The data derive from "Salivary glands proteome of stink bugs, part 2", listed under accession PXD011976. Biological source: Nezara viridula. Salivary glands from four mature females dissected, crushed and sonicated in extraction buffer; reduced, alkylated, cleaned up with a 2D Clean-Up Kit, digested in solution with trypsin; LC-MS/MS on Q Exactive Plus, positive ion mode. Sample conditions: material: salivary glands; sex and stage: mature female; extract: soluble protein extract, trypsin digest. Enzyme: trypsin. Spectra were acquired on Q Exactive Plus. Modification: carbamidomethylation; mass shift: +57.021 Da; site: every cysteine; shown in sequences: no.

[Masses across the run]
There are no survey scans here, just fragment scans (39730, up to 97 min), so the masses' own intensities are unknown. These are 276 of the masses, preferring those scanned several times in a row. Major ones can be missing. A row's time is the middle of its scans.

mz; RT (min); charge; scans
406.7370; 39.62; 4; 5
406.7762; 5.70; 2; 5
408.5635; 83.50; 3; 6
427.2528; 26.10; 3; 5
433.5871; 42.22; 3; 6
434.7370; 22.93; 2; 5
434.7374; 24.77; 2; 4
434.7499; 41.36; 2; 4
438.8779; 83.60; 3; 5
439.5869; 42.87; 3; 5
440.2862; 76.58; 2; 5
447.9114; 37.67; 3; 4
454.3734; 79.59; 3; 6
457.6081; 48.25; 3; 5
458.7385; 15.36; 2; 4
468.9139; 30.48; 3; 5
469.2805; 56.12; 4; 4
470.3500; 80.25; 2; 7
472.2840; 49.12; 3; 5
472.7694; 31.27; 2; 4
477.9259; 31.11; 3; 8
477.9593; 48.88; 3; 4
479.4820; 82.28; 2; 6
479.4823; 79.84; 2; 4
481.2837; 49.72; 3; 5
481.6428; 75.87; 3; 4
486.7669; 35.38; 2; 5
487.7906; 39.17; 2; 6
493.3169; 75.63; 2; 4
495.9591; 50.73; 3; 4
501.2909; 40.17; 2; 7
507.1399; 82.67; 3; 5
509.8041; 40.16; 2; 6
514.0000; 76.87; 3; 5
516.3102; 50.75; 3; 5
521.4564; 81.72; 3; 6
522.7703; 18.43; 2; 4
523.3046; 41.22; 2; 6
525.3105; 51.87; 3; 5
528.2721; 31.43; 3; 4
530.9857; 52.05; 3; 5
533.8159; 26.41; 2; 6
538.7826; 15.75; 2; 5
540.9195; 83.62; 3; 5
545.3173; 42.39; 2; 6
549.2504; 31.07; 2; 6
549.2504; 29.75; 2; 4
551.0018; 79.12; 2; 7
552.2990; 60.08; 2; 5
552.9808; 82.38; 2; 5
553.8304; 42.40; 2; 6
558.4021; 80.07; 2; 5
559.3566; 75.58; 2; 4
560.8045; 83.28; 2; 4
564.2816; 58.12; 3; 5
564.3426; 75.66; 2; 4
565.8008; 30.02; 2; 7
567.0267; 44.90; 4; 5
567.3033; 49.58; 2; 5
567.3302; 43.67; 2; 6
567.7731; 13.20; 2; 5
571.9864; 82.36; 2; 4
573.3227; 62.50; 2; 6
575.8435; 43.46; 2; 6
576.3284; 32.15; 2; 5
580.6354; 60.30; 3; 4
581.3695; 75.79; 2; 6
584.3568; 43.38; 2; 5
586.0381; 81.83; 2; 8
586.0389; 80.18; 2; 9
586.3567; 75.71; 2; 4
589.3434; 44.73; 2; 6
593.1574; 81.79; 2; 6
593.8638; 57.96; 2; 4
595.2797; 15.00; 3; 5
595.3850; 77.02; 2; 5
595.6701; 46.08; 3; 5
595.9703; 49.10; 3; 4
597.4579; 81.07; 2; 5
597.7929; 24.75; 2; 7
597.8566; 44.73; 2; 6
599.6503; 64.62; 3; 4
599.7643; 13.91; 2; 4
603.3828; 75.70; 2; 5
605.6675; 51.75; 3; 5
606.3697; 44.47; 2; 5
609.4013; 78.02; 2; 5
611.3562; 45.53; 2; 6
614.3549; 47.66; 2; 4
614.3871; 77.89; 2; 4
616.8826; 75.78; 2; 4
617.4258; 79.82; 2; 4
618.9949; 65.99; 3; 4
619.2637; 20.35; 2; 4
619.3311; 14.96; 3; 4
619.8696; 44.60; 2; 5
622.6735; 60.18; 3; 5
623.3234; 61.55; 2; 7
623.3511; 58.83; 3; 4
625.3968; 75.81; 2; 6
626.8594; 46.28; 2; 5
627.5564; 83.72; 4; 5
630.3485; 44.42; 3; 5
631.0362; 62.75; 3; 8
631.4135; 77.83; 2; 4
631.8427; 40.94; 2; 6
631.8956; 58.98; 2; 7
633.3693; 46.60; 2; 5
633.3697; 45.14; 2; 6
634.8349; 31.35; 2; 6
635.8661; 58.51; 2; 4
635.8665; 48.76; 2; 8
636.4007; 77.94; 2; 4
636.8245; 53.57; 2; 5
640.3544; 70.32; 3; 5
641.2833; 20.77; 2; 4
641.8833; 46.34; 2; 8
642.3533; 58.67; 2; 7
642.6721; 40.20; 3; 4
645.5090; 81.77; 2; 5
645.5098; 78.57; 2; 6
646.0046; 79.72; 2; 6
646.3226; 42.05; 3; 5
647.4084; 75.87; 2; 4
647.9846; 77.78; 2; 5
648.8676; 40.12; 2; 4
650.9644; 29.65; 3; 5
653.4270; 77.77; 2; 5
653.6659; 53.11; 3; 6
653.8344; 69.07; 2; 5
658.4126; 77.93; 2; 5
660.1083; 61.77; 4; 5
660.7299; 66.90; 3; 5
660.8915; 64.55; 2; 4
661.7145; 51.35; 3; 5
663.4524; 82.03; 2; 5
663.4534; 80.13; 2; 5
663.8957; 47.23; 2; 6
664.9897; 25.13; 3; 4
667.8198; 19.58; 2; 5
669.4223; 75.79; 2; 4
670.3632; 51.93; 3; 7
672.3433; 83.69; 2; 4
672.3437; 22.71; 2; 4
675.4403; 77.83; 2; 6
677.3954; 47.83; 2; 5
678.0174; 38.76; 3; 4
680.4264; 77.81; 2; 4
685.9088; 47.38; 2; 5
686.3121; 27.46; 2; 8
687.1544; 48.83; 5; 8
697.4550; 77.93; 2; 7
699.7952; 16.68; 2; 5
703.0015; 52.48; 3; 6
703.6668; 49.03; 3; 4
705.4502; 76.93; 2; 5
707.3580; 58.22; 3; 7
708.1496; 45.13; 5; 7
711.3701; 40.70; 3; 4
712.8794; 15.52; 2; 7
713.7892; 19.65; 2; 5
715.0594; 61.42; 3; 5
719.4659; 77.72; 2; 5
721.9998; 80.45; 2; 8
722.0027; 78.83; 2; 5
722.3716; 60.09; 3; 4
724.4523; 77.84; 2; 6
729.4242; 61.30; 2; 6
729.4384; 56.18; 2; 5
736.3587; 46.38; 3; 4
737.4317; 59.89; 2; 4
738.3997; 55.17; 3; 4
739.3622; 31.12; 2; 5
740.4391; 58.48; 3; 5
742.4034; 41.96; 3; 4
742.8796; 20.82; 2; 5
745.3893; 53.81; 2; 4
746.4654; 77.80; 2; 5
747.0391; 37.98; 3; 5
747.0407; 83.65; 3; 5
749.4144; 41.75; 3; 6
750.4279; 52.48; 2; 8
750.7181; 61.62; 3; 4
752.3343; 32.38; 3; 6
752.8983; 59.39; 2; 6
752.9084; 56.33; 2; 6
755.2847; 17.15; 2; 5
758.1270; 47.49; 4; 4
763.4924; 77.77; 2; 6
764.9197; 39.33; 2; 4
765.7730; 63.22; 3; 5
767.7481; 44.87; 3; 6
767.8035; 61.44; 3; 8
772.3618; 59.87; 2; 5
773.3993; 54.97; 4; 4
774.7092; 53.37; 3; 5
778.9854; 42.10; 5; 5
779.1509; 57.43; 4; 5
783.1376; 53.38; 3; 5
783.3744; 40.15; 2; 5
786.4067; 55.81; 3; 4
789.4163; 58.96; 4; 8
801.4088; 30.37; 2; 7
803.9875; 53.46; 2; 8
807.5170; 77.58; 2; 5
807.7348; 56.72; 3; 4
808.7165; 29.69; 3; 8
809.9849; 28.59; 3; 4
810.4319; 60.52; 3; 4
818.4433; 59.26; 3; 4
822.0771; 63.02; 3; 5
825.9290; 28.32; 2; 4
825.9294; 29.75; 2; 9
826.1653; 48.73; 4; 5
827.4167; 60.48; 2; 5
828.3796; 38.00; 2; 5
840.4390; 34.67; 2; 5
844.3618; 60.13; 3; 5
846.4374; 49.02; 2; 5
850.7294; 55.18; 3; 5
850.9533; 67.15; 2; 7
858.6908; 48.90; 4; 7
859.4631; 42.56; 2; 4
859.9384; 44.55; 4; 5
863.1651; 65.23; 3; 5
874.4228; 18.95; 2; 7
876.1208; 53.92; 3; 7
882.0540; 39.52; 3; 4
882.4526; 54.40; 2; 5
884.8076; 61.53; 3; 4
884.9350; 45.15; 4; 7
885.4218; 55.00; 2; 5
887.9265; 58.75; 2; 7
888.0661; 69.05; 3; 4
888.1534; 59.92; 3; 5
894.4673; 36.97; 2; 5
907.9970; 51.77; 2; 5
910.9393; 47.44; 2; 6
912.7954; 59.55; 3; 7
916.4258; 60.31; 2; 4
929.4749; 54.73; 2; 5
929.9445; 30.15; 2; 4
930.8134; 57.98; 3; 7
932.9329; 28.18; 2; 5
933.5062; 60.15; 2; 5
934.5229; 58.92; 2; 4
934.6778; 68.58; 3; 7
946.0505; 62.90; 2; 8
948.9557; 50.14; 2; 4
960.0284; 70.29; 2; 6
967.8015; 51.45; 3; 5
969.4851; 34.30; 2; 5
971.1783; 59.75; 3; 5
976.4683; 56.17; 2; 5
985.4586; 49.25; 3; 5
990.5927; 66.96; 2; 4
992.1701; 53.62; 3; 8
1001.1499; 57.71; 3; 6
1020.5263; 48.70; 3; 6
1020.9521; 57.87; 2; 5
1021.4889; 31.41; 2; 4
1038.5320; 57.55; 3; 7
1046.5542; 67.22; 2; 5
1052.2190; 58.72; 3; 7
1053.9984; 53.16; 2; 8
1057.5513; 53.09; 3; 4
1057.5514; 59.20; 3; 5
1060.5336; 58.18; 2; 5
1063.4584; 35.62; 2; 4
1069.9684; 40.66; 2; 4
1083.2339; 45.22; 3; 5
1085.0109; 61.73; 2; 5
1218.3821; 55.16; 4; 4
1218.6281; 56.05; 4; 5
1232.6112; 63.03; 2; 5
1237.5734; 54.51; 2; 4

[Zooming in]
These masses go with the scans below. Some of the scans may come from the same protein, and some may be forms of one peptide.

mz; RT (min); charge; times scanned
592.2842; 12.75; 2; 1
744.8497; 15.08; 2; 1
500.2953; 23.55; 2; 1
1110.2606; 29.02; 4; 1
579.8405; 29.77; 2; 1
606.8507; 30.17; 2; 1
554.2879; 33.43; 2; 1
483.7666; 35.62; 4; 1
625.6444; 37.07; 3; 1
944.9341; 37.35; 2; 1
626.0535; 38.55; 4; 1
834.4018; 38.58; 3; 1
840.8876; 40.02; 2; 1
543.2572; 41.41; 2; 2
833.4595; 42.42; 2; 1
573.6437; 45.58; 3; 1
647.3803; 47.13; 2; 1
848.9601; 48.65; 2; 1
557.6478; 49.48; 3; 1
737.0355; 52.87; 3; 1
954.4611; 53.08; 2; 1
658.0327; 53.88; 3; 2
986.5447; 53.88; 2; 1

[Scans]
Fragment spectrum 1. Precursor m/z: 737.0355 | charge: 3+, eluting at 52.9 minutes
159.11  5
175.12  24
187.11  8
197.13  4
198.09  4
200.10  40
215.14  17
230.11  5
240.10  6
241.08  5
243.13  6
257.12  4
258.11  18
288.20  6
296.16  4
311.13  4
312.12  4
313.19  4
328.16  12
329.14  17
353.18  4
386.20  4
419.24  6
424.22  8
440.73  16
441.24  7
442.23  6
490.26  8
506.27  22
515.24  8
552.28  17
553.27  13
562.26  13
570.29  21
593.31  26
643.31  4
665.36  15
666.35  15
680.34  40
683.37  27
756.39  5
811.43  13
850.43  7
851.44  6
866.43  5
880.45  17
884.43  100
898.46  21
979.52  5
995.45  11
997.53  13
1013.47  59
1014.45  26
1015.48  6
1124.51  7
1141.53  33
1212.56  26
Call: ELAQQIQSVAQEFGSSSMIR (0.99)
Source protein: RNA helicase (NEZAVI_LOCUS8329, A0A9P0HB55)
Fragment annotation: 175.12 [y1]; 288.20 [y2]; 419.24 [y3]; 506.27 [y4]; 593.31 [y5]; 680.34 [y6]; 884.43 [y8]; 1013.47 [y9]; 1141.53 [y10]; 1212.56 [y11]; 243.13 [b2]; 442.23 [b4]; 570.29 [b5]; 683.37 [b6]; 811.43 [b7]; 898.46 [b8]; 997.53 [b9]; 995.45 [y9-H2O]; 1124.51 [y10-NH3]; 562.26 [y10-H2O++]; 296.16 [b3-H2O]; 424.22 [b4-H2O]; 552.28 [b5-H2O]; 665.36 [b6-H2O]; 880.45 [b8-H2O]; 979.52 [b9-H2O]; 215.14 [a2]; 159.11 [int SV-CO]; 187.11 [int SV]; 200.10 [int AQ]; 230.11 [int QE-CO]; 240.10 [int QE-H2O]; 257.12 [int QQ]; 258.11 [int QE]; 311.13 [int AQE-H2O]; 313.19 [int LAQ]; 328.16 [int AQQ]; 329.14 [int AQE]; 386.20 [int QSVA]; 441.24 [int LAQQ]

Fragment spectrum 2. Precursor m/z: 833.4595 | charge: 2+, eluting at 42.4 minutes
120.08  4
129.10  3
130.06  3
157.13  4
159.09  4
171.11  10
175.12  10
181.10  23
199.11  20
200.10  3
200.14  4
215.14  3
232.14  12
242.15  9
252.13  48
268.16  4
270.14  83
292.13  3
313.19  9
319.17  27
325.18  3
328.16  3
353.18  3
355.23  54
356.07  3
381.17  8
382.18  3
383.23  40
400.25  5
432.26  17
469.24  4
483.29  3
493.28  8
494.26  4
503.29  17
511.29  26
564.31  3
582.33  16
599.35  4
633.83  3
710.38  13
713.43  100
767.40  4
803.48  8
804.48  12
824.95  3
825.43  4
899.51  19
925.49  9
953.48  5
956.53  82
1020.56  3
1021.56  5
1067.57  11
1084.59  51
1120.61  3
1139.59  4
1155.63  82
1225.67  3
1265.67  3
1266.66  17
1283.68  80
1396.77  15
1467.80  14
Call: PTAIQAQGWPIALSGR (0.99)
Source protein: RNA helicase (NEZAVI_LOCUS8329, A0A9P0HB55)
Fragment annotation: 175.12 [y1]; 232.14 [y2]; 319.17 [y3]; 432.26 [y4]; 503.29 [y5]; 713.43 [y7]; 899.51 [y8]; 956.53 [y9]; 1084.59 [y10]; 1155.63 [y11]; 1283.68 [y12]; 1396.77 [y13]; 1467.80 [y14]; 199.11 [b2]; 270.14 [b3]; 383.23 [b4]; 511.29 [b5]; 582.33 [b6]; 710.38 [b7]; 767.40 [b8]; 953.48 [b9]; 599.35 [y6-NH3]; 1067.57 [y10-NH3]; 1265.67 [y12-H2O]; 1266.66 [y12-NH3]; 633.83 [y12-NH3++]; 181.10 [b2-H2O]; 252.13 [b3-H2O]; 493.28 [b5-H2O]; 494.26 [b5-NH3]; 564.31 [b6-H2O]; 171.11 [a2]; 242.15 [a3]; 355.23 [a4]; 925.49 [a9]; 824.95 [precursor-NH3++]; 200.10 [int QA]; 313.19 [int AIQ]; 328.16 [int QAQ]; 159.09 [immonium W]

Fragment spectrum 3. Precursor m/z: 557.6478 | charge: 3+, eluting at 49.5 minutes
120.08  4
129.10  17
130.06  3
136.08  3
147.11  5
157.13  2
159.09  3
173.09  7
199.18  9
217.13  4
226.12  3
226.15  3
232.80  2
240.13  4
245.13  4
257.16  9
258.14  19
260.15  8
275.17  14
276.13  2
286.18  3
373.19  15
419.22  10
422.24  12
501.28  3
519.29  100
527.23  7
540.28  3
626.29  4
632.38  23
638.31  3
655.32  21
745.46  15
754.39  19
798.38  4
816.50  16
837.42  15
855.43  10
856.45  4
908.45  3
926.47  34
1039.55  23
Call: KPQWDVTALLPFQK (0.99)
Source protein: RNA helicase (NEZAVI_LOCUS8329, A0A9P0HB55)
Fragment annotation: 147.11 [y1]; 275.17 [y2]; 422.24 [y3]; 519.29 [y4]; 260.15 [y4++]; 632.38 [y5]; 745.46 [y6]; 816.50 [y7]; 226.15 [b2]; 540.28 [b4]; 655.32 [b5]; 754.39 [b6]; 855.43 [b7]; 926.47 [b8]; 1039.55 [b9]; 129.10 [y1-H2O]; 257.16 [y2-H2O]; 258.14 [y2-NH3]; 501.28 [y4-H2O]; 837.42 [b7-H2O]; 419.22 [b7-H2O++]; 908.45 [b8-H2O]; 173.09 [int TA]; 217.13 [int PF-CO]; 226.12 [int PQ]; 245.13 [int PF]; 276.13 [int FQ]; 373.19 [int PFQ]; 626.29 [int PQWDV]; 120.08 [immonium F]; 159.09 [immonium W]

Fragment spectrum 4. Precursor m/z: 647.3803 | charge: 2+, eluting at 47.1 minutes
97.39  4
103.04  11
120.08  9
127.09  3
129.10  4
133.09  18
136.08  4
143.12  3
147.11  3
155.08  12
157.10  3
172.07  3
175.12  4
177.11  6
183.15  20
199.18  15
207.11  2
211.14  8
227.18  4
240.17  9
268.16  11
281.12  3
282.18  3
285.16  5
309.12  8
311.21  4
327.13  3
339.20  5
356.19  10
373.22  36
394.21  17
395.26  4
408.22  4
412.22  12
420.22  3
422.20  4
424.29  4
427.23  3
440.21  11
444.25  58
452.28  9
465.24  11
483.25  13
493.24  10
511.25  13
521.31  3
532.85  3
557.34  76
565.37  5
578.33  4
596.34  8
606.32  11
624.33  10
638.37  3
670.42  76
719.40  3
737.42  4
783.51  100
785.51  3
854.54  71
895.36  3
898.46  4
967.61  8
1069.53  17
Call: GDGPIALILAPTR (0.99)
Source protein: RNA helicase (NEZAVI_LOCUS8329, A0A9P0HB55)
Fragment annotation: 175.12 [y1]; 373.22 [y3]; 444.25 [y4]; 557.34 [y5]; 670.42 [y6]; 783.51 [y7]; 854.54 [y8]; 532.85 [y10++]; 327.13 [b4]; 440.21 [b5]; 511.25 [b6]; 624.33 [b7]; 737.42 [b8]; 356.19 [y3-NH3]; 427.23 [y4-NH3]; 309.12 [b4-H2O]; 422.20 [b5-H2O]; 493.24 [b6-H2O]; 606.32 [b7-H2O]; 719.40 [b8-H2O]; 412.22 [a5]; 483.25 [a6]; 596.34 [a7]; 638.37 [precursor-H2O++]; 127.09 [int GP-CO]; 155.08 [int GP]; 183.15 [int PI-CO]; 199.18 [int LI-CO]; 211.14 [int PI]; 227.18 [int LI]; 268.16 [int GPI]; 282.18 [int PIA]; 339.20 [int GPIA]; 395.26 [int PIAL]

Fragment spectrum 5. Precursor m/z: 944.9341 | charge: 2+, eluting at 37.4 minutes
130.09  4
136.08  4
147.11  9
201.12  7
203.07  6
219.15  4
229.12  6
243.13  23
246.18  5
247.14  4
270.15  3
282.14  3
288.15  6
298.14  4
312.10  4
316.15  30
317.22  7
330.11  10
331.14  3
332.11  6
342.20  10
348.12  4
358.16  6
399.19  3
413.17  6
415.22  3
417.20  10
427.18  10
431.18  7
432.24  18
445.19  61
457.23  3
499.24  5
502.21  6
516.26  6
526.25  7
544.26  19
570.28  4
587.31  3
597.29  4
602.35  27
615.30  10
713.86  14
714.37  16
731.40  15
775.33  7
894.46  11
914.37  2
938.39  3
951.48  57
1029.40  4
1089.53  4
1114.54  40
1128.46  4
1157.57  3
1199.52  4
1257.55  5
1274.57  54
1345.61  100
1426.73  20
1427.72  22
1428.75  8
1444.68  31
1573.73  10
Call: SDIEVACYGYEGIDAVK (0.99)
Source protein: Eukaryotic translation initiation factor 2 subunit 1 (NEZAVI_LOCUS2170, A0A9P0E2B6)
Fragment annotation: 147.11 [y1]; 246.18 [y2]; 317.22 [y3]; 432.24 [y4]; 602.35 [y6]; 731.40 [y7]; 894.46 [y8]; 951.48 [y9]; 1114.54 [y10]; 1274.57 [y11]; 1345.61 [y12]; 1444.68 [y13]; 1573.73 [y14]; 203.07 [b2]; 316.15 [b3]; 445.19 [b4]; 544.26 [b5]; 615.30 [b6]; 775.33 [b7]; 938.39 [b8]; 130.09 [y1-NH3]; 415.22 [y4-NH3]; 714.37 [y7-NH3]; 1257.55 [y11-NH3]; 298.14 [b3-H2O]; 427.18 [b4-H2O]; 526.25 [b5-H2O]; 597.29 [b6-H2O]; 288.15 [a3]; 417.20 [a4]; 516.26 [a5]; 587.31 [a6]; 201.12 [int DI-CO]; 229.12 [int DI]; 243.13 [int IE]; 331.14 [int VAC]; 342.20 [int IEV]; 358.16 [int DIE]; 457.23 [int DIEV]; 136.08 [immonium Y]

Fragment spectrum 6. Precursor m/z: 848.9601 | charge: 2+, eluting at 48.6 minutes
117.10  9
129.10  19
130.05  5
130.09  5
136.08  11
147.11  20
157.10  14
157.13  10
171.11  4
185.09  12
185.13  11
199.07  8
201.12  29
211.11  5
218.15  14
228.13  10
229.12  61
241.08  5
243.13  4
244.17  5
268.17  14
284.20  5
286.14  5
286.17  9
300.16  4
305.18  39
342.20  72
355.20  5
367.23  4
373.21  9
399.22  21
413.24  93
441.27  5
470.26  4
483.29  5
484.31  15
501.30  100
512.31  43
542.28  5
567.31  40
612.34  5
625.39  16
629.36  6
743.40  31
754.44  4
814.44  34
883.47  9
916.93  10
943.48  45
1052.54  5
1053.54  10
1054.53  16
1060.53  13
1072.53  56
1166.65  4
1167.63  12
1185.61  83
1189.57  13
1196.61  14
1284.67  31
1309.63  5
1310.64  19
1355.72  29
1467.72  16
Call: DLIAVLEEANQPVSAK (0.99)
Source protein: RNA helicase (NEZAVI_LOCUS8329, A0A9P0HB55)
Fragment annotation: 147.11 [y1]; 218.15 [y2]; 305.18 [y3]; 501.30 [y5]; 629.36 [y6]; 743.40 [y7]; 814.44 [y8]; 943.48 [y9]; 1072.53 [y10]; 1185.61 [y11]; 1284.67 [y12]; 1355.72 [y13]; 229.12 [b2]; 342.20 [b3]; 413.24 [b4]; 512.31 [b5]; 625.39 [b6]; 754.44 [b7]; 883.47 [b8]; 1196.61 [b11]; 129.10 [y1-H2O]; 130.09 [y1-NH3]; 483.29 [y5-H2O]; 612.34 [y6-NH3]; 211.11 [b2-H2O]; 201.12 [a2]; 484.31 [a5]; 157.13 [int IA-CO]; 171.11 [int AV]; 185.13 [int IA]; 243.13 [int LE]; 284.20 [int IAV]; 355.20 [int PVSA]

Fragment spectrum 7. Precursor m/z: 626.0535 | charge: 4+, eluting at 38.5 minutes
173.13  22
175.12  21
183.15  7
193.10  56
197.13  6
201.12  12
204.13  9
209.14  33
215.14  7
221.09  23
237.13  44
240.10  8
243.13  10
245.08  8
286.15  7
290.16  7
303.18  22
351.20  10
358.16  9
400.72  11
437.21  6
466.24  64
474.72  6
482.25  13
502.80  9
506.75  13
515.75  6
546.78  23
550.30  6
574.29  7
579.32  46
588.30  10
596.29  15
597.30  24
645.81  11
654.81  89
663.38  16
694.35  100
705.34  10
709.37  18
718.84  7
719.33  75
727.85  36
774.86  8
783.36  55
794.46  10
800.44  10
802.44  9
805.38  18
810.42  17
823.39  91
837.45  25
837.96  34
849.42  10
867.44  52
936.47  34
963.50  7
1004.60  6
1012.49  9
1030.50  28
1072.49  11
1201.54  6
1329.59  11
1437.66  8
Call: HVAELLHYETDEQLEDLYQR (0.99)
Source protein: Eukaryotic translation initiation factor 2 subunit 1 (NEZAVI_LOCUS2170, A0A9P0E2B6)
Fragment annotation: 175.12 [y1]; 303.18 [y2]; 466.24 [y3]; 579.32 [y4]; 290.16 [y4++]; 694.35 [y5]; 823.39 [y6]; 936.47 [y7]; 705.34 [y11++]; 237.13 [b2]; 437.21 [b4]; 550.30 [b5]; 663.38 [b6]; 800.44 [b7]; 400.72 [b7++]; 963.50 [b8]; 546.78 [b9++]; 597.30 [b10++]; 654.81 [b11++]; 1437.66 [b12]; 719.33 [b12++]; 783.36 [b13++]; 286.15 [y2-NH3]; 805.38 [y6-H2O]; 588.30 [b10-H2O++]; 645.81 [b11-H2O++]; 209.14 [a2]; 215.14 [int EL-CO]; 243.13 [int EL]; 245.08 [int DE]; 358.16 [int LED]

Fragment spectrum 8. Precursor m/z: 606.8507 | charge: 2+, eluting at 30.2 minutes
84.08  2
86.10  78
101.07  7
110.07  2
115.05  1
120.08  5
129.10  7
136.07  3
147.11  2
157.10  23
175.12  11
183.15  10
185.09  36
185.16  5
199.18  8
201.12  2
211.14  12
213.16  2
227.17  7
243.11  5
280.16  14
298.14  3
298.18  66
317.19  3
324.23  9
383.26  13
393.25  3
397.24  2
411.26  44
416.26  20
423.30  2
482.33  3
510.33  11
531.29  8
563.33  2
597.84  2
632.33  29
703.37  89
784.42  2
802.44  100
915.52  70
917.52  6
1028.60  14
Call: SPILVATDVAAR (0.99)
Source protein: RNA helicase (NEZAVI_LOCUS8329, A0A9P0HB55)
Fragment annotation: 175.12 [y1]; 317.19 [y3]; 416.26 [y4]; 531.29 [y5]; 632.33 [y6]; 703.37 [y7]; 802.44 [y8]; 915.52 [y9]; 1028.60 [y10]; 563.33 [y11++]; 185.09 [b2]; 298.18 [b3]; 411.26 [b4]; 510.33 [b5]; 784.42 [y8-H2O]; 280.16 [b3-H2O]; 393.25 [b4-H2O]; 157.10 [a2]; 383.26 [a4]; 482.33 [a5]; 183.15 [int PI-CO]; 185.16 [int LV-CO]; 199.18 [int IL-CO]; 211.14 [int PI]; 213.16 [int LV]; 227.17 [int IL]; 324.23 [int PIL]; 423.30 [int PILV]; 86.10 [immonium L/I]

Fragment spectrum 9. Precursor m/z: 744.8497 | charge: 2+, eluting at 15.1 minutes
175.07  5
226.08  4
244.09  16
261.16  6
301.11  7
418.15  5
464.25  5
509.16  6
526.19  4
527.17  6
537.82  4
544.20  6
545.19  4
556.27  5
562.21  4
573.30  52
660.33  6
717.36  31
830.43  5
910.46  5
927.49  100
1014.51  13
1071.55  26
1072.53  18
Call: SSNEGSPLGSPTNNK (0.99)
Source protein: RNA helicase (NEZAVI_LOCUS8329, A0A9P0HB55)
Fragment annotation: 261.16 [y2]; 573.30 [y5]; 660.33 [y6]; 717.36 [y7]; 830.43 [y8]; 927.49 [y9]; 464.25 [y9++]; 1014.51 [y10]; 1071.55 [y11]; 175.07 [b2]; 418.15 [b4]; 562.21 [b6]; 556.27 [y5-NH3]; 910.46 [y9-NH3]; 544.20 [b6-H2O]; 545.19 [b6-NH3]; 226.08 [int NE-H2O]; 244.09 [int NE]; 301.11 [int NEG]

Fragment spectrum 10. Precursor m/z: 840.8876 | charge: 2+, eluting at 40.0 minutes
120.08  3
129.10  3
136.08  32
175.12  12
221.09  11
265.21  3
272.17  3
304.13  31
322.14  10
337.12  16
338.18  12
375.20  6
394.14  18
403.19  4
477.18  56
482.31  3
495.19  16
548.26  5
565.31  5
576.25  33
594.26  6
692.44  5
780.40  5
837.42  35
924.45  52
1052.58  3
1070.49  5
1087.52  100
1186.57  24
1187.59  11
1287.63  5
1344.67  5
Call: (+42.01)-MYGTVYSGSQNLYR (0.99)
Source protein: RNA helicase (NEZAVI_LOCUS8329, A0A9P0HB55)
Fragment annotation: 175.12 [y1]; 338.18 [y2]; 565.31 [y4]; 780.40 [y6]; 837.42 [y7]; 924.45 [y8]; 1087.52 [y9]; 1186.57 [y10]; 1287.63 [y11]; 1344.67 [y12]; 337.12 [b2]; 394.14 [b3]; 495.19 [b4]; 594.26 [b5]; 1070.49 [y9-NH3]; 477.18 [b4-H2O]; 576.25 [b5-H2O]; 221.09 [int YG]; 304.13 [int YGT-H2O]; 322.14 [int YGT]; 136.08 [immonium Y]

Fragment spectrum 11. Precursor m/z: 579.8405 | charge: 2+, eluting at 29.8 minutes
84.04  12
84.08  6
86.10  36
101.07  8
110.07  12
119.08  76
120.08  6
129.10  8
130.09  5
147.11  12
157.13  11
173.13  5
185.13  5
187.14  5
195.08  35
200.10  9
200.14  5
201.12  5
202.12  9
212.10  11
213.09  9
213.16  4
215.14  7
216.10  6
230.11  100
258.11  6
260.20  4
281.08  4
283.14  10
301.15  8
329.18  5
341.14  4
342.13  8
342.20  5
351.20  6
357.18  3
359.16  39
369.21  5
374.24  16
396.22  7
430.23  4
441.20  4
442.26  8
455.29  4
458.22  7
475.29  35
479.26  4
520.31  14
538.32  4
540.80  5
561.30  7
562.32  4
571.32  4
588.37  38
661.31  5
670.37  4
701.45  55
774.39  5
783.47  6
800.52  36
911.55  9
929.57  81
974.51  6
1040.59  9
Call: TQEVLLTNIK (0.99)
Source protein: Eukaryotic translation initiation factor 2 subunit 1 (NEZAVI_LOCUS2170, A0A9P0E2B6)
Fragment annotation: 147.11 [y1]; 260.20 [y2]; 374.24 [y3]; 475.29 [y4]; 588.37 [y5]; 701.45 [y6]; 800.52 [y7]; 929.57 [y8]; 230.11 [b2]; 359.16 [b3]; 458.22 [b4]; 129.10 [y1-H2O]; 130.09 [y1-NH3]; 911.55 [y8-H2O]; 1040.59 [y9-NH3]; 520.31 [y9-H2O++]; 212.10 [b2-H2O]; 213.09 [b2-NH3]; 341.14 [b3-H2O]; 342.13 [b3-NH3]; 441.20 [b4-NH3]; 202.12 [a2]; 430.23 [a4]; 187.14 [int LT-CO]; 213.16 [int VL]; 215.14 [int LT]; 216.10 [int TN]; 258.11 [int QE]; 329.18 [int LTN]; 342.20 [int EVL]; 357.18 [int QEV]; 442.26 [int LLTN]; 455.29 [int EVLL]; 84.04 [immonium E-H2O]; 84.08 [immonium K-NH3]; 86.10 [immonium L/I]; 101.07 [immonium Q]

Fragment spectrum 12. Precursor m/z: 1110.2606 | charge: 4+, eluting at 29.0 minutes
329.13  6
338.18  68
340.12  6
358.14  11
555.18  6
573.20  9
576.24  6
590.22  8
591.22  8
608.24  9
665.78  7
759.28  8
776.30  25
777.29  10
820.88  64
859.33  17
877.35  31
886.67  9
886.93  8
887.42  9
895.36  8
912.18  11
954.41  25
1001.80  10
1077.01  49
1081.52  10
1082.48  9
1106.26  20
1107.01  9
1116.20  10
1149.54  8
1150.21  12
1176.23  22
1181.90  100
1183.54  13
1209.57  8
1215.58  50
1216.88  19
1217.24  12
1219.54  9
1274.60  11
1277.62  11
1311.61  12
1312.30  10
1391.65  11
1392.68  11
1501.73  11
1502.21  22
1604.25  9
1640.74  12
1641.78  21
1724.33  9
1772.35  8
Call: SNSSMTWTPTSQQSQQIQQHPISSQPPVQHQANMGQDYR (0.90)
Source protein: RNA helicase (NEZAVI_LOCUS8329, A0A9P0HB55)
Fragment annotation: 338.18 [y2]; 954.41 [y8]; 1082.48 [y9]; 1219.54 [y10]; 1640.74 [y14]; 820.88 [y14++]; 1077.01 [y19++]; 1209.57 [y21++]; 1501.73 [y26++]; 1149.54 [y30+++]; 1772.35 [y31++]; 1181.90 [y31+++]; 1215.58 [y32+++]; 1277.62 [y33+++]; 608.24 [b6]; 895.36 [b8]; 665.78 [y11-NH3++]; 358.14 [b4-H2O]; 590.22 [b6-H2O]; 591.22 [b6-NH3]; 776.30 [b7-H2O]; 777.29 [b7-NH3]; 877.35 [b8-H2O]; 1183.54 [b21-NH3++]

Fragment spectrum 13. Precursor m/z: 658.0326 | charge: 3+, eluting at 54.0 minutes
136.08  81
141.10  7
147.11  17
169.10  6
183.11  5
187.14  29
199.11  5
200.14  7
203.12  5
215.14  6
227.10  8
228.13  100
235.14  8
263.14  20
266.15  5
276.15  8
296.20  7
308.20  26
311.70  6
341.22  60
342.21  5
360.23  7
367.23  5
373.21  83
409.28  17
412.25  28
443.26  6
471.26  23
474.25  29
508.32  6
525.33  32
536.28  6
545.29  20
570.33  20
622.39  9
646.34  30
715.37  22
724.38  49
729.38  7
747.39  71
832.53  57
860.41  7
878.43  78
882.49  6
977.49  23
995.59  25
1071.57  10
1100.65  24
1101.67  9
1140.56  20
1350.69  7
Call: INLIAPPLYVMTTATPEK (0.98)
Source protein: Eukaryotic translation initiation factor 2 subunit 1 (NEZAVI_LOCUS2170, A0A9P0E2B6)
Fragment annotation: 147.11 [y1]; 276.15 [y2]; 373.21 [y3]; 474.25 [y4]; 545.29 [y5]; 646.34 [y6]; 747.39 [y7]; 878.43 [y8]; 977.49 [y9]; 1140.56 [y10]; 1350.69 [y12]; 724.38 [y13++]; 228.13 [b2]; 341.22 [b3]; 525.33 [b5]; 622.39 [b6]; 832.53 [b8]; 995.59 [b9]; 729.38 [y7-H2O]; 860.41 [y8-H2O]; 715.37 [y13-H2O++]; 200.14 [a2]; 141.10 [int AP-CO]; 169.10 [int AP]; 199.11 [int TP]; 227.10 [int PE]; 235.14 [int YV-CO]; 263.14 [int YV]; 266.15 [int APP]; 308.20 [int PPL]; 412.25 [int NLIA]; 471.26 [int PPLY]; 570.33 [int PPLYV]; 136.08 [immonium Y]

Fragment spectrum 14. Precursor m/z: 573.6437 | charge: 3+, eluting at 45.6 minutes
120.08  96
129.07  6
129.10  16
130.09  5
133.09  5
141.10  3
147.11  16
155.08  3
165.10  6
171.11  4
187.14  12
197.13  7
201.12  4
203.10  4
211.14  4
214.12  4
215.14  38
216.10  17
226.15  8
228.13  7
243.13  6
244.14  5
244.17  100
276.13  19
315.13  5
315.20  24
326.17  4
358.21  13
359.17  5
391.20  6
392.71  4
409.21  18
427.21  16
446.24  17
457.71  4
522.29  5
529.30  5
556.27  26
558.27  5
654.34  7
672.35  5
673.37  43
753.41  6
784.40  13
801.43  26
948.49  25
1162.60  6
Call: EITTLGGVFQVQMAPK (0.99)
Source protein: Eukaryotic translation initiation factor 2 subunit 1 (NEZAVI_LOCUS2170, A0A9P0E2B6)
Fragment annotation: 147.11 [y1]; 244.17 [y2]; 315.20 [y3]; 446.24 [y4]; 673.37 [y6]; 801.43 [y7]; 948.49 [y8]; 243.13 [b2]; 672.35 [b7]; 129.10 [y1-H2O]; 130.09 [y1-NH3]; 226.15 [y2-H2O]; 784.40 [y7-NH3]; 326.17 [b3-H2O]; 427.21 [b4-H2O]; 654.34 [b7-H2O]; 753.41 [b8-H2O]; 215.14 [a2]; 171.11 [int LG]; 203.10 [int TT]; 214.12 [int GGV]; 228.13 [int QV]; 276.13 [int FQ]; 359.17 [int VQM]; 120.08 [immonium F]

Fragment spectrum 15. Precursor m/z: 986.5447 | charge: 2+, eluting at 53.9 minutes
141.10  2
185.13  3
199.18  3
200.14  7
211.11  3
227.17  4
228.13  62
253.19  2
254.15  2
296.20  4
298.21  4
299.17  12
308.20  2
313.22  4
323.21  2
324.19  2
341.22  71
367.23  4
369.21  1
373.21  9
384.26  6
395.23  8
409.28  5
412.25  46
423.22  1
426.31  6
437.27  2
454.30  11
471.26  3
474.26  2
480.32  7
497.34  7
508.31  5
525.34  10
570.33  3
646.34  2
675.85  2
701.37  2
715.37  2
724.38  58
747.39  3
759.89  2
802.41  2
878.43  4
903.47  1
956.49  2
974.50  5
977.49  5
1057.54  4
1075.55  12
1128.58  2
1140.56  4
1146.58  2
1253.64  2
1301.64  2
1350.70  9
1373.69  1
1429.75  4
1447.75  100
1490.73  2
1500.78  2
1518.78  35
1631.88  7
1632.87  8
Same neutral mass as scan 13, in a different charge state and at about the same time. Recurring here: that scan's y4, y6, y7, y8, y9, y10, y12 and y13++.
Call: INLIAPPLYVMTTATPEK (0.99)
Source protein: Eukaryotic translation initiation factor 2 subunit 1 (NEZAVI_LOCUS2170, A0A9P0E2B6)
Fragment annotation: 373.21 [y3]; 474.26 [y4]; 646.34 [y6]; 747.39 [y7]; 878.43 [y8]; 977.49 [y9]; 1140.56 [y10]; 1253.64 [y11]; 1350.70 [y12]; 675.85 [y12++]; 1447.75 [y13]; 724.38 [y13++]; 1518.78 [y14]; 759.89 [y14++]; 1631.88 [y15]; 228.13 [b2]; 341.22 [b3]; 454.30 [b4]; 525.34 [b5]; 1429.75 [y13-H2O]; 715.37 [y13-H2O++]; 1500.78 [y14-H2O]; 211.11 [b2-NH3]; 323.21 [b3-H2O]; 324.19 [b3-NH3]; 437.27 [b4-NH3]; 508.31 [b5-NH3]; 200.14 [a2]; 313.22 [a3]; 426.31 [a4]; 497.34 [a5]; 185.13 [int IA]; 199.18 [int LI-CO]; 227.17 [int LI]; 298.21 [int LIA]; 308.20 [int PPL]; 412.25 [int NLIA]; 471.26 [int PPLY]; 570.33 [int PPLYV]; 701.37 [int PPLYVM]; 1632.87 [y15 iso1]

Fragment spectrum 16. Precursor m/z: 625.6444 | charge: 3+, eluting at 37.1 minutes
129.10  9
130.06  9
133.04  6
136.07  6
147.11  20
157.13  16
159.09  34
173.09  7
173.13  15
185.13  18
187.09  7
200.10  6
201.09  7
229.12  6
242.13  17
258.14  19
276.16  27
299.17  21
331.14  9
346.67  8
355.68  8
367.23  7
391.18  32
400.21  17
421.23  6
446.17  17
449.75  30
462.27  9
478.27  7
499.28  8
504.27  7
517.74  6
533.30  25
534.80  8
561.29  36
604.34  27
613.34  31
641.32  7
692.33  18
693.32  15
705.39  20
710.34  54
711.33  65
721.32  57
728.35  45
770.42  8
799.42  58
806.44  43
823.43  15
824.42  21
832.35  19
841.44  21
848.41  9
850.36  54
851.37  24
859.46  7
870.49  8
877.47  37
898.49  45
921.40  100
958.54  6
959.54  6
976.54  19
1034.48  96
Call: QAVIDNSILAECGLDEK (0.99)
Source protein: Eukaryotic translation initiation factor 2 subunit 1 (NEZAVI_LOCUS2170, A0A9P0E2B6)
Fragment annotation: 147.11 [y1]; 276.16 [y2]; 391.18 [y3]; 504.27 [y4]; 561.29 [y5]; 721.32 [y6]; 850.36 [y7]; 921.40 [y8]; 1034.48 [y9]; 517.74 [y9++]; 200.10 [b2]; 299.17 [b3]; 641.32 [b6]; 728.35 [b7]; 841.44 [b8]; 129.10 [y1-H2O]; 258.14 [y2-H2O]; 187.09 [y3-H2O++]; 832.35 [y7-H2O]; 710.34 [b7-H2O]; 711.33 [b7-NH3]; 823.43 [b8-H2O]; 824.42 [b8-NH3]; 157.13 [int LA-CO]; 173.09 [int AE-CO]; 185.13 [int LA]; 201.09 [int AE]; 229.12 [int ID]; 331.14 [int CGL]; 446.17 [int CGLD]; 133.04 [immonium C(cam)]

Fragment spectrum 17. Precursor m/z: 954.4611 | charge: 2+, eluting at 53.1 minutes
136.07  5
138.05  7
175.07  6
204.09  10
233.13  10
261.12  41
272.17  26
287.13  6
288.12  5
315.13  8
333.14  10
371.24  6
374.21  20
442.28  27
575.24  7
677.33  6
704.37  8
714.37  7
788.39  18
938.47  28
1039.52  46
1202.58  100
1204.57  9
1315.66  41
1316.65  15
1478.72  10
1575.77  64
Call: SSGTPYIYTSFFDAVPR (0.99)
Source protein: CREG-like beta-barrel domain-containing protein (NEZAVI_LOCUS15855, A0A9P0HSI3)
Fragment annotation: 272.17 [y2]; 371.24 [y3]; 442.28 [y4]; 704.37 [y6]; 938.47 [y8]; 1039.52 [y9]; 1202.58 [y10]; 1315.66 [y11]; 1478.72 [y12]; 1575.77 [y13]; 788.39 [y13++]; 175.07 [b2]; 333.14 [b4]; 315.13 [b4-H2O]; 575.24 [b6-H2O]; 233.13 [int PY-CO]; 261.12 [int PY]; 374.21 [int PYI]; 136.07 [immonium Y]

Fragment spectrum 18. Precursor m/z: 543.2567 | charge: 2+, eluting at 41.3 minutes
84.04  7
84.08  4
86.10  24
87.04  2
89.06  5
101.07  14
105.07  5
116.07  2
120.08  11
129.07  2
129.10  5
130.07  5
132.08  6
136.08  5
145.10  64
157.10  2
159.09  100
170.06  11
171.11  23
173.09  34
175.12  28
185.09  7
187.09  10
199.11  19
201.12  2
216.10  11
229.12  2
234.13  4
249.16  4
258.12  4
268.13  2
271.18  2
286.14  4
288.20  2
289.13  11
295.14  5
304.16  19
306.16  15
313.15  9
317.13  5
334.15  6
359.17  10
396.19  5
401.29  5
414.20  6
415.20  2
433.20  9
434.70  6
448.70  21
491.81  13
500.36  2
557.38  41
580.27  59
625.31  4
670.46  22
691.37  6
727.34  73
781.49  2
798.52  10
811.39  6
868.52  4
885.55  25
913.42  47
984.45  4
Call: TAWFFEER (0.99)
Source protein: Eukaryotic translation initiation factor 2 subunit 1 (NEZAVI_LOCUS2170, A0A9P0E2B6)
Fragment annotation: 175.12 [y1]; 304.16 [y2]; 433.20 [y3]; 580.27 [y4]; 727.34 [y5]; 913.42 [y6]; 984.45 [y7]; 173.09 [b2]; 359.17 [b3]; 415.20 [y3-H2O]; 448.70 [y6-NH3++]; 145.10 [a2]; 258.12 [int AW]; 306.16 [int WF-CO]; 334.15 [int WF]; 84.04 [immonium E-H2O]; 120.08 [immonium F]; 159.09 [immonium W]

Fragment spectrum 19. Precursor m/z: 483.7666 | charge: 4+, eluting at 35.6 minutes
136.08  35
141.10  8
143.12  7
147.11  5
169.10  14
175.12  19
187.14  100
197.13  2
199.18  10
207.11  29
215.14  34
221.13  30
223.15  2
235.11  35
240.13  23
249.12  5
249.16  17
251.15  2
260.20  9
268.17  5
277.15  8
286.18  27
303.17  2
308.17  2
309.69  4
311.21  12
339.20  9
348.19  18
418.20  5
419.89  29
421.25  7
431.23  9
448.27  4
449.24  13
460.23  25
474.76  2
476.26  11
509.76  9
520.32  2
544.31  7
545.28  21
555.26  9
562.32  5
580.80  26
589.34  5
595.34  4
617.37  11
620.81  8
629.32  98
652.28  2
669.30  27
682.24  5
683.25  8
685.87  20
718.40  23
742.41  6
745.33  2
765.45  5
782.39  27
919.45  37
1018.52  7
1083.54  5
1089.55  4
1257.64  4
Call: TLAYILPAAVHINHQDR (0.99)
Source protein: RNA helicase (NEZAVI_LOCUS8329, A0A9P0HB55)
Fragment annotation: 175.12 [y1]; 418.20 [y3]; 555.26 [y4]; 669.30 [y5]; 782.39 [y6]; 919.45 [y7]; 460.23 [y7++]; 1018.52 [y8]; 509.76 [y8++]; 1089.55 [y9]; 545.28 [y9++]; 580.80 [y10++]; 1257.64 [y11]; 629.32 [y11++]; 419.89 [y11+++]; 685.87 [y12++]; 742.41 [y13++]; 215.14 [b2]; 286.18 [b3]; 449.24 [b4]; 562.32 [b5]; 652.28 [y5-NH3]; 620.81 [y11-NH3++]; 197.13 [b2-H2O]; 268.17 [b3-H2O]; 431.23 [b4-H2O]; 544.31 [b5-H2O]; 187.14 [a2]; 421.25 [a4]; 141.10 [int PA-CO]; 169.10 [int PA]; 207.11 [int AY-CO]; 223.15 [int HI-CO]; 235.11 [int AY]; 240.13 [int PAA]; 249.16 [int YI-CO]; 251.15 [int HI]; 277.15 [int YI]; 308.17 [int AVH]; 339.20 [int PAAV]; 348.19 [int LAY]; 476.26 [int PAAVH]; 589.34 [int PAAVHI]; 136.08 [immonium Y]

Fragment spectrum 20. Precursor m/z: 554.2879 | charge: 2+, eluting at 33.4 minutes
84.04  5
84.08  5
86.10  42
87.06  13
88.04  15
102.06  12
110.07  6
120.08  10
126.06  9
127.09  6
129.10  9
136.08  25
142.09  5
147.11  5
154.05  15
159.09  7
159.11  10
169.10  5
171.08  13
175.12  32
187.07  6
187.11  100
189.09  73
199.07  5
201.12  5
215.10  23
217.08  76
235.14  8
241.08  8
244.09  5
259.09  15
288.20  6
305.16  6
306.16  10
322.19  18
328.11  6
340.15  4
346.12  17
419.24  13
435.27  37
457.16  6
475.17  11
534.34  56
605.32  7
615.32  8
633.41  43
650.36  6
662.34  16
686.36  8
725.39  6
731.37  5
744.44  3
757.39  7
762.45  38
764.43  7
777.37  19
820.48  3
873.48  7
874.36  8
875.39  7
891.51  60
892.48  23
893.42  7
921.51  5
Call: SEEEVVLFR (0.99)
Source protein: RNA helicase (NEZAVI_LOCUS8329, A0A9P0HB55)
Fragment annotation: 175.12 [y1]; 322.19 [y2]; 435.27 [y3]; 534.34 [y4]; 633.41 [y5]; 762.45 [y6]; 217.08 [b2]; 346.12 [b3]; 475.17 [b4]; 305.16 [y2-NH3]; 744.44 [y6-H2O]; 873.48 [y7-H2O]; 199.07 [b2-H2O]; 328.11 [b3-H2O]; 457.16 [b4-H2O]; 189.09 [a2]; 241.08 [int EE-H2O]; 259.09 [int EE]; 84.04 [immonium E-H2O]; 86.10 [immonium L/I]; 102.06 [immonium E]; 120.08 [immonium F]

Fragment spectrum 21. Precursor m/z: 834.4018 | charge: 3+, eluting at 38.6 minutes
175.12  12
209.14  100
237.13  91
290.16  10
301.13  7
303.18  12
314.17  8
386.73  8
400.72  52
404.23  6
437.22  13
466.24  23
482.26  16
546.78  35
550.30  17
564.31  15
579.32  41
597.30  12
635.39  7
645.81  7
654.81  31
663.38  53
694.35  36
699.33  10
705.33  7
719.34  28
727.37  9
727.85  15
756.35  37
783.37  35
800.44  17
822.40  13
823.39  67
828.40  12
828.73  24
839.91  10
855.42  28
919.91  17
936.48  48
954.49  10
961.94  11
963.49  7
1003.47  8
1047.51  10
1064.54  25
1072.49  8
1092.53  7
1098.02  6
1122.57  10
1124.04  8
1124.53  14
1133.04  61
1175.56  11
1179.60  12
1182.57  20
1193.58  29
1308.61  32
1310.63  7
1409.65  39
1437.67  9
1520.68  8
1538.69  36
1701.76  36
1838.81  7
Same neutral mass as scan 7, at another charge and at about the same time. The peaks in common include that scan's y1, y2, y3, y4, y5, y6, y7 and y11++.
Call: HVAELLHYETDEQLEDLYQR (0.99)
Source protein: Eukaryotic translation initiation factor 2 subunit 1 (NEZAVI_LOCUS2170, A0A9P0E2B6)
Fragment annotation: 175.12 [y1]; 303.18 [y2]; 466.24 [y3]; 579.32 [y4]; 694.35 [y5]; 823.39 [y6]; 936.48 [y7]; 1064.54 [y8]; 1409.65 [y11]; 705.33 [y11++]; 1538.69 [y12]; 1701.76 [y13]; 1838.81 [y14]; 919.91 [y14++]; 1133.04 [y18++]; 1182.57 [y19++]; 237.13 [b2]; 437.22 [b4]; 550.30 [b5]; 663.38 [b6]; 800.44 [b7]; 400.72 [b7++]; 482.26 [b8++]; 546.78 [b9++]; 597.30 [b10++]; 1308.61 [b11]; 654.81 [b11++]; 1437.67 [b12]; 719.34 [b12++]; 783.37 [b13++]; 839.91 [b14++]; 961.94 [b16++]; 1047.51 [y8-NH3]; 1520.68 [y12-H2O]; 1124.04 [y18-H2O++]; 1124.53 [y18-NH3++]; 645.81 [b11-H2O++]; 209.14 [a2]; 635.39 [a6]; 828.40 [precursor-H2O+++]; 828.73 [precursor-NH3+++]; 301.13 [int HY]; 314.17 [int AEL]

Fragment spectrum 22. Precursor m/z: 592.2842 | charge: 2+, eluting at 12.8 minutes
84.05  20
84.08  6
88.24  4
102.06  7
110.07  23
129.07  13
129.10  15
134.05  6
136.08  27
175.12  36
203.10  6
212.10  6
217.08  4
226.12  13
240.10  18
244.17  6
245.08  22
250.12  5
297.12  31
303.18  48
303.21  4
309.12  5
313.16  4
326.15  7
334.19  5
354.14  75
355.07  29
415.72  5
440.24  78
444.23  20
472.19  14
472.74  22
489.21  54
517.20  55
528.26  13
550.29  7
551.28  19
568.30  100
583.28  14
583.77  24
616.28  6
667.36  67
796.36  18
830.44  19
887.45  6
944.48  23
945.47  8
Call: (-17.03)-QQGGYVQHQR (0.99)
Source protein: RNA helicase (NEZAVI_LOCUS8329, A0A9P0HB55)
Fragment annotation: 175.12 [y1]; 303.18 [y2]; 440.24 [y3]; 568.30 [y4]; 667.36 [y5]; 334.19 [y5++]; 830.44 [y6]; 415.72 [y6++]; 887.45 [y7]; 444.23 [y7++]; 944.48 [y8]; 472.74 [y8++]; 240.10 [b2]; 297.12 [b3]; 354.14 [b4]; 517.20 [b5]; 616.28 [b6]; 550.29 [y4-H2O]; 551.28 [y4-NH3]; 528.26 [y9-NH3++]; 84.05 [a1]; 212.10 [a2]; 326.15 [a4]; 489.21 [a5]; 583.28 [precursor-H2O++]; 583.77 [precursor-NH3++]; 110.07 [immonium H]; 136.08 [immonium Y]

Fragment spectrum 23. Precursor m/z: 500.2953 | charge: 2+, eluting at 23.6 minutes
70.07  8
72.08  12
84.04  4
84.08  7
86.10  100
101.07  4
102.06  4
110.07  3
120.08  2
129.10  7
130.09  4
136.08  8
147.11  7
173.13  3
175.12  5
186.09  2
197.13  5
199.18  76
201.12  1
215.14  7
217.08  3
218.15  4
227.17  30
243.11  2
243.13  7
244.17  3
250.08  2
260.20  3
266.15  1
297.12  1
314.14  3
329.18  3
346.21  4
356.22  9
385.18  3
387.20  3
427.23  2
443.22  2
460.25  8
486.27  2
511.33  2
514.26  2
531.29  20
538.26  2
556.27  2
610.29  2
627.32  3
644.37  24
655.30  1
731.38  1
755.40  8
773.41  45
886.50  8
Call: LLELANQAK (0.99)
Source protein: RNA helicase (NEZAVI_LOCUS8329, A0A9P0HB55)
Fragment annotation: 147.11 [y1]; 218.15 [y2]; 346.21 [y3]; 460.25 [y4]; 531.29 [y5]; 266.15 [y5++]; 644.37 [y6]; 773.41 [y7]; 886.50 [y8]; 227.17 [b2]; 356.22 [b3]; 129.10 [y1-H2O]; 130.09 [y1-NH3]; 201.12 [y2-NH3]; 329.18 [y3-NH3]; 443.22 [y4-NH3]; 514.26 [y5-NH3]; 755.40 [y7-H2O]; 199.18 [a2]; 186.09 [int AN]; 215.14 [int LE-CO]; 243.11 [int NQ]; 243.13 [int LE]; 314.14 [int ANQ]; 385.18 [int ANQA]; 427.23 [int LANQ]; 84.04 [immonium E-H2O]; 84.08 [immonium K-NH3]; 86.10 [immonium L/I]; 101.07 [immonium Q]; 102.06 [immonium E]

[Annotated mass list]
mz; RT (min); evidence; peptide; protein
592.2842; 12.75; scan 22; (-17.03)-QQGGYVQHQR; RNA helicase (A0A9P0HB55)
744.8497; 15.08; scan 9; SSNEGSPLGSPTNNK; RNA helicase (A0A9P0HB55)
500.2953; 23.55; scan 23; LLELANQAK; RNA helicase (A0A9P0HB55)
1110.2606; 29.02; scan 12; SNSSMTWTPTSQQSQQIQQHPISSQPPVQHQANMGQDYR; RNA helicase (A0A9P0HB55)
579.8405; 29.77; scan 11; TQEVLLTNIK; Eukaryotic translation initiation factor 2 subunit 1 (A0A9P0E2B6)
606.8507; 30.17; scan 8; SPILVATDVAAR; RNA helicase (A0A9P0HB55)
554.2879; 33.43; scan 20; SEEEVVLFR; RNA helicase (A0A9P0HB55)
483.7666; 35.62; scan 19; TLAYILPAAVHINHQDR; RNA helicase (A0A9P0HB55)
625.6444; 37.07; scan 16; QAVIDNSILAECGLDEK; Eukaryotic translation initiation factor 2 subunit 1 (A0A9P0E2B6)
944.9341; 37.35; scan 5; SDIEVACYGYEGIDAVK; Eukaryotic translation initiation factor 2 subunit 1 (A0A9P0E2B6)
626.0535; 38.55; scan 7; HVAELLHYETDEQLEDLYQR; Eukaryotic translation initiation factor 2 subunit 1 (A0A9P0E2B6)
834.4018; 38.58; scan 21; HVAELLHYETDEQLEDLYQR; Eukaryotic translation initiation factor 2 subunit 1 (A0A9P0E2B6)
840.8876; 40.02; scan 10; (+42.01)-MYGTVYSGSQNLYR; RNA helicase (A0A9P0HB55)
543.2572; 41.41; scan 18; TAWFFEER; Eukaryotic translation initiation factor 2 subunit 1 (A0A9P0E2B6)
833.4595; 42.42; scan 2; PTAIQAQGWPIALSGR; RNA helicase (A0A9P0HB55)
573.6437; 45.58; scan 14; EITTLGGVFQVQMAPK; Eukaryotic translation initiation factor 2 subunit 1 (A0A9P0E2B6)
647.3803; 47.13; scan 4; GDGPIALILAPTR; RNA helicase (A0A9P0HB55)
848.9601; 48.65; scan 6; DLIAVLEEANQPVSAK; RNA helicase (A0A9P0HB55)
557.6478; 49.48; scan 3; KPQWDVTALLPFQK; RNA helicase (A0A9P0HB55)
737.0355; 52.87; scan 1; ELAQQIQSVAQEFGSSSMIR; RNA helicase (A0A9P0HB55)
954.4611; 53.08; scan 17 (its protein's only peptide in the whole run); SSGTPYIYTSFFDAVPR; CREG-like beta-barrel domain-containing protein (A0A9P0HSI3) (rests on one peptide)
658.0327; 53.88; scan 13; INLIAPPLYVMTTATPEK; Eukaryotic translation initiation factor 2 subunit 1 (A0A9P0E2B6)
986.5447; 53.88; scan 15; INLIAPPLYVMTTATPEK; Eukaryotic translation initiation factor 2 subunit 1 (A0A9P0E2B6)

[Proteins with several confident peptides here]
- Scans 1, 2, 3, 4, 6, 8, 9, 10, 12, 19, 20, 22 and 23: 13 peptides of RNA helicase (NEZAVI_LOCUS8329, A0A9P0HB55). These scans cover residues 1-14, 79-93, 104-117, 131-139, 179-194, 207-223, 227-259, 454-465, 517-541, 575-613 and 636-645 of its 774 residues.
- Scans 5, 7, 11, 13, 14, 15, 16, 18 and 21: 7 peptides of Eukaryotic translation initiation factor 2 subunit 1 (NEZAVI_LOCUS2170, A0A9P0E2B6). These scans cover residues 115-142, 155-181, 193-209, 227-244 and 261-276 of its 329 residues.